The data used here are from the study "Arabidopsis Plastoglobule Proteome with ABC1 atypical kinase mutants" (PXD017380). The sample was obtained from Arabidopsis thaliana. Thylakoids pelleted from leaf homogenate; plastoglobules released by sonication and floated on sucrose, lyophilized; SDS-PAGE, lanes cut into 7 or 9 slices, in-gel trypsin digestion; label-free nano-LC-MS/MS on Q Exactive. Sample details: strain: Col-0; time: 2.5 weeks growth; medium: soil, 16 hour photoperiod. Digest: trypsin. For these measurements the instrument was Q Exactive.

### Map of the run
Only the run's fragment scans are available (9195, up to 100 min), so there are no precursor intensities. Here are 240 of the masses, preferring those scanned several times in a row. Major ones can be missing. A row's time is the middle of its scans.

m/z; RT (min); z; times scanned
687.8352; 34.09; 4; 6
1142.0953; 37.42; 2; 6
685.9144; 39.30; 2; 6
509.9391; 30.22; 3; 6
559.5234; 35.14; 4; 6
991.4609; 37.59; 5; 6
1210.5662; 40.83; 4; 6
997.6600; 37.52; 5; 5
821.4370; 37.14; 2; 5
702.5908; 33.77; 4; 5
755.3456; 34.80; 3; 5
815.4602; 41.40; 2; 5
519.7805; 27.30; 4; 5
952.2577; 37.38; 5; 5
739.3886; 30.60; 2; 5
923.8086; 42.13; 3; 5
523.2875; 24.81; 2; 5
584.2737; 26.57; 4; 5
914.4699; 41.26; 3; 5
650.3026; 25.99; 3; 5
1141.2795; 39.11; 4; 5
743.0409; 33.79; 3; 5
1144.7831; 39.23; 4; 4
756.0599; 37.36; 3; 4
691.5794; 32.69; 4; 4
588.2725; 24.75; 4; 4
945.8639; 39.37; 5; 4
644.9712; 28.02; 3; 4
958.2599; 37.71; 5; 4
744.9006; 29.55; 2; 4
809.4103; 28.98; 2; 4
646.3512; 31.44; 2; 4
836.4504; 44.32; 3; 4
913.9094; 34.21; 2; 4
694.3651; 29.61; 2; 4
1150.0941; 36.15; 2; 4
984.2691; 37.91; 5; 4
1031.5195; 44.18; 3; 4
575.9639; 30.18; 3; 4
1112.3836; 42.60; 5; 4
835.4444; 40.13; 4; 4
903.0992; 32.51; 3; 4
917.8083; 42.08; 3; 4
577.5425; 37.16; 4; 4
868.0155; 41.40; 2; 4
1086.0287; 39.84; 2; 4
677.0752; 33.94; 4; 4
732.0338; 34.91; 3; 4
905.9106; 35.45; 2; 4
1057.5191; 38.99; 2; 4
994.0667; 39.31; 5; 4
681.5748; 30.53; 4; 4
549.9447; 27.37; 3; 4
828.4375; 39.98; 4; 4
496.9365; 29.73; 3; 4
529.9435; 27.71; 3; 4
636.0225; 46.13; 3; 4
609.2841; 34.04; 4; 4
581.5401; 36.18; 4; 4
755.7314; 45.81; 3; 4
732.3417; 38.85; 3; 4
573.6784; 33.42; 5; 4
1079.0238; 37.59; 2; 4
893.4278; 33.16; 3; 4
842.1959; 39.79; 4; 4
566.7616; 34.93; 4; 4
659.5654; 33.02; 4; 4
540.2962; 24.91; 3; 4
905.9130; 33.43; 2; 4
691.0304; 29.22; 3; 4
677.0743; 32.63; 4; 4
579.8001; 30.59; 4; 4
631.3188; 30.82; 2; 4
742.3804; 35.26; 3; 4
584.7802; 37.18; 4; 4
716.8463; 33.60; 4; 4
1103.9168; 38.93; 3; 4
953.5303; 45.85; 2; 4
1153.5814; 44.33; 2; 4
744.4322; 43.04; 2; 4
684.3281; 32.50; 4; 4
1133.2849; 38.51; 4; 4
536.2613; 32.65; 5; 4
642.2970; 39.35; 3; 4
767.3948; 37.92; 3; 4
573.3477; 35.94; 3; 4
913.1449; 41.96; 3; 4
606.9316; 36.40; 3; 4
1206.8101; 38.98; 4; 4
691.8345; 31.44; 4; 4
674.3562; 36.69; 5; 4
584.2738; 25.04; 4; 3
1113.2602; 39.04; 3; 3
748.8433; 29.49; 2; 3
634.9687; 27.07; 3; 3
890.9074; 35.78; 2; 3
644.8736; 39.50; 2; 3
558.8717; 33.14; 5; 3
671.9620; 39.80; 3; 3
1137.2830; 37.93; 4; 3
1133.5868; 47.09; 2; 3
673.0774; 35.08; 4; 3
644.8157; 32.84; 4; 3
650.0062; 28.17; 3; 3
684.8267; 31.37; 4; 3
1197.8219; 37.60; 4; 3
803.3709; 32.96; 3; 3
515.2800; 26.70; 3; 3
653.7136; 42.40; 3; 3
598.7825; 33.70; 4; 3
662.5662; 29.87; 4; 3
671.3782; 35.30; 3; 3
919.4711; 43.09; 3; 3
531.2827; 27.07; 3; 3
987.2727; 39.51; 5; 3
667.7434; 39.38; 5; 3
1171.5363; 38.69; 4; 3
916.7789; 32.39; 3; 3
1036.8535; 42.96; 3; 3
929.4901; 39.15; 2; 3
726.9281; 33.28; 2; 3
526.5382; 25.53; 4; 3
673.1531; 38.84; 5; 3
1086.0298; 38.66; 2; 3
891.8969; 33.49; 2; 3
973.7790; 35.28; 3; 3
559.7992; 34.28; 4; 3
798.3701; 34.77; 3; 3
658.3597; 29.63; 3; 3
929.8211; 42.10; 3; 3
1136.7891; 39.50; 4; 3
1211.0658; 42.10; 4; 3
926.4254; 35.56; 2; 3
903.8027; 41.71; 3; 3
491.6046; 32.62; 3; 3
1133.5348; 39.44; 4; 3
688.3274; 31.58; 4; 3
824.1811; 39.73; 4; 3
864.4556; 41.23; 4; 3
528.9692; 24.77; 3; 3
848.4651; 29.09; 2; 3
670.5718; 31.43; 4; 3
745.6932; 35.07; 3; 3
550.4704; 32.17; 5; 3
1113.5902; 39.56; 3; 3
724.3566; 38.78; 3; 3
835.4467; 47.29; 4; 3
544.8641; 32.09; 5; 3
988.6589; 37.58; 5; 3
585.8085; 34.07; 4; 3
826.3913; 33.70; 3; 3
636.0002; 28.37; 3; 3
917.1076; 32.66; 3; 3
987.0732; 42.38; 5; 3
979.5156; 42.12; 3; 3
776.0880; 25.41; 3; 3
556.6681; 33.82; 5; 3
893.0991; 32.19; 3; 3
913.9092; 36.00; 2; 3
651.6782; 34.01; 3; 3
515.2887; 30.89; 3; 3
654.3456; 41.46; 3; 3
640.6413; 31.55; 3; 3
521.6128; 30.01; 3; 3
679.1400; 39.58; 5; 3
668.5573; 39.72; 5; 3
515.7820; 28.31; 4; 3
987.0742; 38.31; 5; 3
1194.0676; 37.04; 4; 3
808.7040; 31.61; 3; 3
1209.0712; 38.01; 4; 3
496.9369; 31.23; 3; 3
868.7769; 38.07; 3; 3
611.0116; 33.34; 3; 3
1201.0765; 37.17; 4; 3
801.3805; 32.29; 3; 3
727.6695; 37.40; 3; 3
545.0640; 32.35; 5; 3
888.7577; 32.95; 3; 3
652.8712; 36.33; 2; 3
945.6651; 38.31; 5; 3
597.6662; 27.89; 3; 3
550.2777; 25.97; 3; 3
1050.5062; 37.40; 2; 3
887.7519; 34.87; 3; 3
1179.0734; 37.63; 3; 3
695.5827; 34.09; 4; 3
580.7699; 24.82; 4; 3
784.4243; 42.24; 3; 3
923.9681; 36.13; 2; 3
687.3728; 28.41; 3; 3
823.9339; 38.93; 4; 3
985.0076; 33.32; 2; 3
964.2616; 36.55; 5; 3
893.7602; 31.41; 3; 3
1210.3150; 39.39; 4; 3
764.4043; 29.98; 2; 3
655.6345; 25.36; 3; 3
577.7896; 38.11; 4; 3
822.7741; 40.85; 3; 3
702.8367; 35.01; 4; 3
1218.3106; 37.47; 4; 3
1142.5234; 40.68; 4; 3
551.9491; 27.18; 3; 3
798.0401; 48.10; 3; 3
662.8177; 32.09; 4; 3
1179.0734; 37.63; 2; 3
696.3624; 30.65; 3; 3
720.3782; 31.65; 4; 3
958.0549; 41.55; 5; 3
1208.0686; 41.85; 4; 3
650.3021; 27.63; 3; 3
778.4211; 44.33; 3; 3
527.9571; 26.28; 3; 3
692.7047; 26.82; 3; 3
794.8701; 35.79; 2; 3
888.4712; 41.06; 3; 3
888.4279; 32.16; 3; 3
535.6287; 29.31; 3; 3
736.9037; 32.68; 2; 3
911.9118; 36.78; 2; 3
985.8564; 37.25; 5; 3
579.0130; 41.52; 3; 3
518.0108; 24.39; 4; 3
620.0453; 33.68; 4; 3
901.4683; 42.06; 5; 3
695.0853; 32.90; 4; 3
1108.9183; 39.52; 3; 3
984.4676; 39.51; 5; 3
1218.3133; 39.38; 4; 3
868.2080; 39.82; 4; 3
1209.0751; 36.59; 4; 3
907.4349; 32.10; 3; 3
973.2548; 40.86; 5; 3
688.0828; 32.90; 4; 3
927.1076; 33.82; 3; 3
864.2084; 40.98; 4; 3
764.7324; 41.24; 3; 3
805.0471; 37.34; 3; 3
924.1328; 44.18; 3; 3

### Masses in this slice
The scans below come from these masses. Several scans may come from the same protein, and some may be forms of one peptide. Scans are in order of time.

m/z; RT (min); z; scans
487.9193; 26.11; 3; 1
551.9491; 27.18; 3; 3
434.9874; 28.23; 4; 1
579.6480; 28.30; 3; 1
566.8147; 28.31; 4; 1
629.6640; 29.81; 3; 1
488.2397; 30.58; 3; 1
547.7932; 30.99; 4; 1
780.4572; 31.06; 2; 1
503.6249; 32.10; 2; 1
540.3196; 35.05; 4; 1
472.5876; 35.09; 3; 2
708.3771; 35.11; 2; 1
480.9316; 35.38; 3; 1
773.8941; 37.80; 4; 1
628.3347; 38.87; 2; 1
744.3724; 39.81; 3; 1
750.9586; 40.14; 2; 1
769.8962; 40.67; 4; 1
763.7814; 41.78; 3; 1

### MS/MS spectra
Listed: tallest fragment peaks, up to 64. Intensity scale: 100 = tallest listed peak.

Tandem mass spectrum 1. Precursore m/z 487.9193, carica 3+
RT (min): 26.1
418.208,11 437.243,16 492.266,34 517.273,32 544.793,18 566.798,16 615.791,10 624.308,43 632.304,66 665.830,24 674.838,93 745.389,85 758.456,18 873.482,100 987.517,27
Peak labels:
418.208  y3
517.273  y4
632.304  y5
745.389  y6
873.482  y7
437.243  y7²⁺
566.798  y9²⁺
624.308  y10²⁺
674.838  y11²⁺
492.266  y8-H2O²⁺
615.791  y10-NH3²⁺
665.830  y11-H2O²⁺
Top candidate: ITDMQKIDVNER - 99%

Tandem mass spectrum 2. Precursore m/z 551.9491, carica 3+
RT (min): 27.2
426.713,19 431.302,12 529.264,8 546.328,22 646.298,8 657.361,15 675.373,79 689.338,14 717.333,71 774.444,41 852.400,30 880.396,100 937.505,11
Peak labels:
431.302  y4
546.328  y5
675.373  y6
774.444  y7
937.505  y8
646.298  b5
717.333  b6
880.396  b7
657.361  y6-H2O
689.338  a6
852.400  a7
Top candidate: SERWSAYVEDGKVK - 90%

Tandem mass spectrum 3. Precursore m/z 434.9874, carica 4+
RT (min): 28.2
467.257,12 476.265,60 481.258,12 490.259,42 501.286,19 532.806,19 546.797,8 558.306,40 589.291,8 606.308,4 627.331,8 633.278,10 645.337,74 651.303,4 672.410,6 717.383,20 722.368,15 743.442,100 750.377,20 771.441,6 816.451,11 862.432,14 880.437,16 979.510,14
Peak labels:
501.286  y4
558.306  y5
645.337  y6
589.291  b5
717.383  b6
880.437  b7
979.510  b8
490.259  b8²⁺
546.797  b9²⁺
627.331  y6-H2O
862.432  b7-H2O
481.258  b8-H2O²⁺
Top candidate: TKTEEKYVISGWAPK - 99%

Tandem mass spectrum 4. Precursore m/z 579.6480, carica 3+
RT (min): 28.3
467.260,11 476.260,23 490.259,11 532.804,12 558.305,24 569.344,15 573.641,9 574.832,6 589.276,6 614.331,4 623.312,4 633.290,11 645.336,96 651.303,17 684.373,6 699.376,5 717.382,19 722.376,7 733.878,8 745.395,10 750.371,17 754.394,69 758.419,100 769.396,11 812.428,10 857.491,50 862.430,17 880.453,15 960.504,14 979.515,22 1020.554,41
Same neutral mass as scan 3, in a different charge state and at about the same time. Shared peaks include scan 3's b6, b7, b8, b8²⁺, y5 and y6.
Peak labels:
558.305  y5
645.336  y6
758.419  y7
857.491  y8
1020.554  y9
574.832  y10²⁺
754.394  y13²⁺
589.276  b5
717.382  b6
880.453  b7
979.515  b8
490.259  b8²⁺
745.395  y13-H2O²⁺
699.376  b6-H2O
862.430  b7-H2O
573.641  precursor-H2O³⁺
Top candidate: TKTEEKYVISGWAPK - 99%

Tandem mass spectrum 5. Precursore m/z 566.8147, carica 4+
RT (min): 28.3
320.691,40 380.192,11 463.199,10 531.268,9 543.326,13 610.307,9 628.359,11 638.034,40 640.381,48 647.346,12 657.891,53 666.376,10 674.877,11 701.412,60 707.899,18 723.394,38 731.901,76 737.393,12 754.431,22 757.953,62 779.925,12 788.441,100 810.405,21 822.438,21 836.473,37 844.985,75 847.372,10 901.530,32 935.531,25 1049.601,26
Peak labels:
543.326  y5
640.381  y6
320.691  y6²⁺
754.431  y7
674.877  y13²⁺
731.901  y14²⁺
788.441  y15²⁺
844.985  y16²⁺
901.530  y17²⁺
463.199  b4
737.393  y7-NH3
836.473  y8-NH3
723.394  y14-NH3²⁺
779.925  y15-NH3²⁺
Top candidate: GYNQILLNARPNGVNPNGKPK - 90%

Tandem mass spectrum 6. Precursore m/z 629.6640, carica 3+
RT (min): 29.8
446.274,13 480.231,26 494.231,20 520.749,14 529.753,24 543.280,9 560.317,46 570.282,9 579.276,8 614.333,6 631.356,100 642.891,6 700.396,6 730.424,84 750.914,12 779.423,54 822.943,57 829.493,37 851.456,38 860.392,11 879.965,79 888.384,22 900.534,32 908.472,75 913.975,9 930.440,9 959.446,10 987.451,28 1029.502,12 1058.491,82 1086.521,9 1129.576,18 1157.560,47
Peak labels:
446.274  y4
560.317  y5
631.356  y6
730.424  y7
829.493  y8
900.534  y9
700.396  y13²⁺
750.914  y14²⁺
779.423  y15²⁺
822.943  y16²⁺
851.456  y17²⁺
879.965  y18²⁺
908.472  y19²⁺
888.384  b10
987.451  b11
494.231  b11²⁺
1058.491  b12
529.753  b12²⁺
1157.560  b13
579.276  b13²⁺
614.333  y6-NH3
520.749  b12-H2O²⁺
570.282  b13-H2O²⁺
860.392  a10
Top candidate: AGGGSGTDREVAVVANLSAR - 99%

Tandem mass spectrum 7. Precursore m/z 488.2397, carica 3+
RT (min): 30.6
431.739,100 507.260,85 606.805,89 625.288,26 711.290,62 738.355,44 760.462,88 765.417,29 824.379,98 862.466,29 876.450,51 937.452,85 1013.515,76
Peak labels:
876.450  y7
1013.515  y8
507.260  y8²⁺
606.805  y10²⁺
Top candidate: SYAQHMQDLIKE - 90%

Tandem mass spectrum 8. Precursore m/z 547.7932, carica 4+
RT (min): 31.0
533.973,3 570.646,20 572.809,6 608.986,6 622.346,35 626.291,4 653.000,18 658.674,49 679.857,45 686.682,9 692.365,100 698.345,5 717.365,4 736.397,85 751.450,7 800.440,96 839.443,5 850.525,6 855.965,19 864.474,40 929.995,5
Peak labels:
572.809  y9²⁺
622.346  y10²⁺
679.857  y11²⁺
736.397  y12²⁺
800.440  y13²⁺
533.973  y13³⁺
864.474  y14²⁺
929.995  y15²⁺
658.674  y16³⁺
692.365  y17³⁺
717.365  b6
855.965  y14-NH3²⁺
Top candidate: ITDMQKIDVNERITNLER - 99%

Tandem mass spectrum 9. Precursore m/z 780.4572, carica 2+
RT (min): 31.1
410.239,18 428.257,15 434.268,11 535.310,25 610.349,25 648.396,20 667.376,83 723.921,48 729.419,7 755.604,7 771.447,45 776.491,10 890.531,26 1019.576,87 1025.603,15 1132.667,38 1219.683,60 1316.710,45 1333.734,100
Peak labels:
434.268  y4
535.310  y5
648.396  y6
776.491  y7
890.531  y8
1019.576  y9
1132.667  y10
1219.683  y11
610.349  y11²⁺
1333.734  y12
667.376  y12²⁺
723.921  y13²⁺
428.257  b4
1025.603  b9
1316.710  y12-NH3
410.239  b4-H2O
771.447  precursor-H2O²⁺
Top candidate: LLNSIENKITLSSK - 99%

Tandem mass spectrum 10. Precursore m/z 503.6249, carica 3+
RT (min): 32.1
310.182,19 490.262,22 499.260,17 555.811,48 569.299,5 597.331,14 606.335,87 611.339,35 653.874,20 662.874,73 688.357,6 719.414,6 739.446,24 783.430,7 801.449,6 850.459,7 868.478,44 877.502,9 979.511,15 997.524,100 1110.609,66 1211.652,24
Peak labels:
310.182  y2
611.339  y5
739.446  y6
868.478  y7
997.524  y8
499.260  y8²⁺
1110.609  y9
555.811  y9²⁺
1211.652  y10
606.335  y10²⁺
662.874  y11²⁺
719.414  y12²⁺
850.459  y7-H2O
979.511  y8-H2O
490.262  y8-H2O²⁺
597.331  y10-H2O²⁺
653.874  y11-H2O²⁺
Top candidate: ALLTLEEKSLTYK - 99%

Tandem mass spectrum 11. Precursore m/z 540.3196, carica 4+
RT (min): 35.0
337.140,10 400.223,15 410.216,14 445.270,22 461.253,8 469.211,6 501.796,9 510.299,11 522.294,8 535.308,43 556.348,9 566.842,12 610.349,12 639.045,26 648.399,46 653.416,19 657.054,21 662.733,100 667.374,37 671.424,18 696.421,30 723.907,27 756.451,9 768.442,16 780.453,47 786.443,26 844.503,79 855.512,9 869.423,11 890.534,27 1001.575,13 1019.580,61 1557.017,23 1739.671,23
Against scan 9, this peptide measures about 598.35 Da heavier. Recurring here: that scan's y5, y6, y8, y9, y11²⁺, y12²⁺ and y13²⁺.
Peak labels:
535.308  y5
648.399  y6
890.534  y8
1019.580  y9
510.299  y9²⁺
566.842  y10²⁺
610.349  y11²⁺
667.374  y12²⁺
723.907  y13²⁺
780.453  y14²⁺
844.503  y15²⁺
639.045  y17³⁺
662.733  y18³⁺
696.421  y19³⁺
1001.575  y9-H2O
400.223  int(TANI)
Top candidate: ATANIKLLNSIENKITLSSK - 99%

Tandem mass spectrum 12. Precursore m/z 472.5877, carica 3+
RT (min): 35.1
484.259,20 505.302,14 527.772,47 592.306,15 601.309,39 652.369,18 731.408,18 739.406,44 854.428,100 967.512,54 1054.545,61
Peak labels:
505.302  y4
652.369  y5
739.406  y6
854.428  y7
967.512  y8
484.259  y8²⁺
1054.545  y9
527.772  y9²⁺
601.309  y10²⁺
592.306  y10-H2O²⁺
Top candidate: TLFSLDSFEKTK - 99%

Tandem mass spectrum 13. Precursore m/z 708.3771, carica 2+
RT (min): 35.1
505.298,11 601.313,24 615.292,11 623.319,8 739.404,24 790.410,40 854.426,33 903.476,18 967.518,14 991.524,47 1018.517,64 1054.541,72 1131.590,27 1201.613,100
Same neutral mass as scan 12, at another charge and at about the same time. Shared peaks include that scan's y4, y6, y7, y8, y9 and y10²⁺.
Peak labels:
505.298  y4
739.404  y6
854.426  y7
967.518  y8
1054.541  y9
1201.613  y10
601.313  y10²⁺
Top candidate: TLFSLDSFEKTK - 99%

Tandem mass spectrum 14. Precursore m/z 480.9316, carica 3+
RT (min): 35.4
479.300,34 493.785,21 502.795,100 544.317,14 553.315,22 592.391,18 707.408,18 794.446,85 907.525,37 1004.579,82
Peak labels:
479.300  y4
592.391  y5
707.408  y6
794.446  y7
907.525  y8
1004.579  y9
502.795  y9²⁺
553.315  y10²⁺
493.785  y9-H2O²⁺
544.317  y10-H2O²⁺
Top candidate: FSTTPLSDIFKGK - 99%

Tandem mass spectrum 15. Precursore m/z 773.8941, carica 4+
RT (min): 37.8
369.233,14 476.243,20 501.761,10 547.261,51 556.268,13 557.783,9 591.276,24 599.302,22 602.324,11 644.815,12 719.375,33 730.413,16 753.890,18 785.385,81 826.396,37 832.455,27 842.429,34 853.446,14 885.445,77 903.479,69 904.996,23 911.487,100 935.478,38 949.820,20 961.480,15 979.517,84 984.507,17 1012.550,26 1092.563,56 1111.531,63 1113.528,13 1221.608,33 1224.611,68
Peak labels:
476.243  y4
591.276  y5
719.375  y6
832.455  y7
979.517  y8
785.385  y13²⁺
885.445  y15²⁺
826.396  b6
1111.531  b9
556.268  b9²⁺
1224.611  b10
602.324  y10-H2O²⁺
853.446  y15-CH4SO²⁺
547.261  b9-H2O²⁺
753.890  b13-NH3²⁺
Top candidate: VM[Oxidation]FERFPSTLVSLSNM[Oxidation]EIFIKDNNTK - 90%

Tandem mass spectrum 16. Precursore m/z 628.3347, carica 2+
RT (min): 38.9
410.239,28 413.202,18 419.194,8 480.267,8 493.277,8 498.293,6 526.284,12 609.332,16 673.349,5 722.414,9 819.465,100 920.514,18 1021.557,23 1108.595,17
Against scan 14, the neutral mass is about 185.12 Da lighter. Shifted by that mass, divided by the ion's charge: that scan's y7 to 609.332 (y5 here), y8 to 722.414 (y6 here), y9 to 819.465 (y7 here), y9²⁺ to 410.239 (y7²⁺ here).
Peak labels:
609.332  y5
722.414  y6
819.465  y7
410.239  y7²⁺
920.514  y8
1021.557  y9
1108.595  y10
419.194  b4-H2O
413.202  int(PLSD)
Top candidate: FSTTPLSDIFK - 99%

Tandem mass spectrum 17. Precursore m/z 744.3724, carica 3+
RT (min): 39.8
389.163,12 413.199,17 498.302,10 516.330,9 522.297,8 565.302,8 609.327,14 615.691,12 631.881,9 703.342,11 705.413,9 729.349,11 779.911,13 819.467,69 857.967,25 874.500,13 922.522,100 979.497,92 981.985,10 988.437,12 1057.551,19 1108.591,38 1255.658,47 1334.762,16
Relative to scan 16, this peptide measures about 975.44 Da heavier. Recurring here: scan 16's y5, y7 and y10.
Peak labels:
522.297  y4
609.327  y5
819.467  y7
1108.591  y10
1255.658  y11
979.497  y18²⁺
Top candidate: SWDEGVSSKFSTTPLSDIFK - 90%

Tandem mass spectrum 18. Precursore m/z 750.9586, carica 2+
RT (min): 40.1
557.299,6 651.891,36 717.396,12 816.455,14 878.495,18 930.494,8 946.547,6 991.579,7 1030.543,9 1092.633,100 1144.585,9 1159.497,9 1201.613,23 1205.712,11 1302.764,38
Peak labels:
878.495  y7
991.579  y8
1092.633  y9
1205.712  y10
1302.764  y11
651.891  y11²⁺
Top candidate: VVPITLDQVYLLK - 90%

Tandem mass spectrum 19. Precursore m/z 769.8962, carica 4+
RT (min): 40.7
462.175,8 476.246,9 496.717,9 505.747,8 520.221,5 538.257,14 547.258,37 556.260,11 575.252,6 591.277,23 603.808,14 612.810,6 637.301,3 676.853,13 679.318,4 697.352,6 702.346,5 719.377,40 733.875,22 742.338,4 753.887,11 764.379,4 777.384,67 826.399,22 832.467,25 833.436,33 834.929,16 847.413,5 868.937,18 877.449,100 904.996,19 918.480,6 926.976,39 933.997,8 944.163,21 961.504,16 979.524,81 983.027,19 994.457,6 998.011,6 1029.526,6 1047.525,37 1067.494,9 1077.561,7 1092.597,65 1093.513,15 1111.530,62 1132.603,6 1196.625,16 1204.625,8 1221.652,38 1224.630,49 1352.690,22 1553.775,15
Compared with scan 15, this peptide measures about 15.99 Da lighter. The peaks in common include scan 15's b9, b9²⁺, b10, y4, y5, y6, y7 and y8. Shifted by that mass, divided by the ion's charge: scan 15's y13²⁺ to 777.384, y15²⁺ to 877.449.
Peak labels:
476.246  y4
591.277  y5
719.377  y6
832.467  y7
979.524  y8
1092.597  y9
1221.652  y10
1352.690  y11
676.853  y11²⁺
733.875  y12²⁺
1553.775  y13
777.384  y13²⁺
877.449  y15²⁺
926.976  y16²⁺
1077.561  y19²⁺
944.163  y24³⁺
679.318  b5
826.399  b6
505.747  b8²⁺
1111.530  b9
556.260  b9²⁺
1224.630  b10
612.810  b10²⁺
702.346  y6-NH3
961.504  y8-H2O
1204.625  y10-NH3
868.937  y15-NH3²⁺
918.480  y16-NH3²⁺
1047.525  b9-CH4SO
1093.513  b9-H2O
547.258  b9-H2O²⁺
603.808  b10-H2O²⁺
697.352  b12-NH3²⁺
753.887  b13-NH3²⁺
1196.625  a10
Top candidate: VM[Oxidation]FERFPSTLVSLSNMEIFIKDNNTK - 99%

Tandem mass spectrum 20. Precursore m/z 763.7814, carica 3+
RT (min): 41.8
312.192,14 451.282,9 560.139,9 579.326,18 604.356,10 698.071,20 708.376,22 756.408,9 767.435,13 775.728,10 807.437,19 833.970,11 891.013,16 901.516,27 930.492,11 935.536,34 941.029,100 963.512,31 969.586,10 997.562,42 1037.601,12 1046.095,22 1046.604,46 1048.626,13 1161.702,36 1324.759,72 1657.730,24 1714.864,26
Peak labels:
579.326  y5
708.376  y6
807.437  y7
935.536  y8
1048.626  y9
1161.702  y10
1324.759  y11
833.970  y14²⁺
941.029  y16²⁺
997.562  y17²⁺
1046.095  y18²⁺
767.435  y13-H2O²⁺
1037.601  y18-NH3²⁺
312.192  int(PIT)
1046.604  y18²⁺ 13C
Top candidate: VVPITLDQVYLLKVEGISFR - 99%

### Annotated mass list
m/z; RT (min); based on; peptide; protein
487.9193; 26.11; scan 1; ITDMQKIDVNER; PAP9
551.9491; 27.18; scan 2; SERWSAYVEDGKVK; PRXIIF
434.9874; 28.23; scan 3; TKTEEKYVISGWAPK; DHAR1
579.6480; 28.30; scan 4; TKTEEKYVISGWAPK; DHAR1
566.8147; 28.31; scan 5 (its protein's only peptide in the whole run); GYNQILLNARPNGVNPNGKPK; BAM5 (rests on one peptide)
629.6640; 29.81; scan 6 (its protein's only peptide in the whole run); AGGGSGTDREVAVVANLSAR; NAD(P)-binding Rossmann-fold superfamily protein (A0A1P8B7H4) (rests on one peptide)
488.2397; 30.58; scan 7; SYAQHMQDLIKE; TIC22
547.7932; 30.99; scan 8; ITDMQKIDVNERITNLER; PAP9
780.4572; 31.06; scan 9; LLNSIENKITLSSK; PAP9
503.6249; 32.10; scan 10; ALLTLEEKSLTYK; DHAR1
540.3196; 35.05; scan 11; ATANIKLLNSIENKITLSSK; PAP9
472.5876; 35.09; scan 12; TLFSLDSFEKTK; DHAR1
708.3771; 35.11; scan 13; TLFSLDSFEKTK; DHAR1
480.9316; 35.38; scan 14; FSTTPLSDIFKGK; PRXIIF
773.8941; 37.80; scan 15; VM[Oxidation]FERFPSTLVSLSNM[Oxidation]EIFIKDNNTK; PAP9
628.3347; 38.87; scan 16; FSTTPLSDIFK; PRXIIF
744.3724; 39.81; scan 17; SWDEGVSSKFSTTPLSDIFK; PRXIIF
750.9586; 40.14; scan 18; VVPITLDQVYLLK; TIC22
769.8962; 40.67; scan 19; VM[Oxidation]FERFPSTLVSLSNMEIFIKDNNTK; PAP9
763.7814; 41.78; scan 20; VVPITLDQVYLLKVEGISFR; TIC22

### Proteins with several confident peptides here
- Scans 1, 8, 9, 11, 15 and 19: 5 peptides of Probable plastid-lipid-associated protein 9, chloroplastic (PAP9, Q9M2P7). These scans cover residues 98-115 and 149-194 of its 308 residues.
- Scans 2, 14, 16 and 17: 4 peptides of Peroxiredoxin-2F, mitochondrial (PRXIIF, Q9M7T0). These scans cover residues 53-74 and 165-178 of its 201 residues.
- Scans 3, 4, 10, 12 and 13: 3 peptides of Glutathione S-transferase DHAR1, mitochondrial (DHAR1, Q9FWR4). These scans cover residues 26-38 and 186-210 of its 213 residues.
- Scans 7, 18 and 20: 3 peptides of Protein TIC 22, chloroplastic (TIC22, Q9SZB2). These scans cover residues 136-155 and 257-268 of its 268 residues.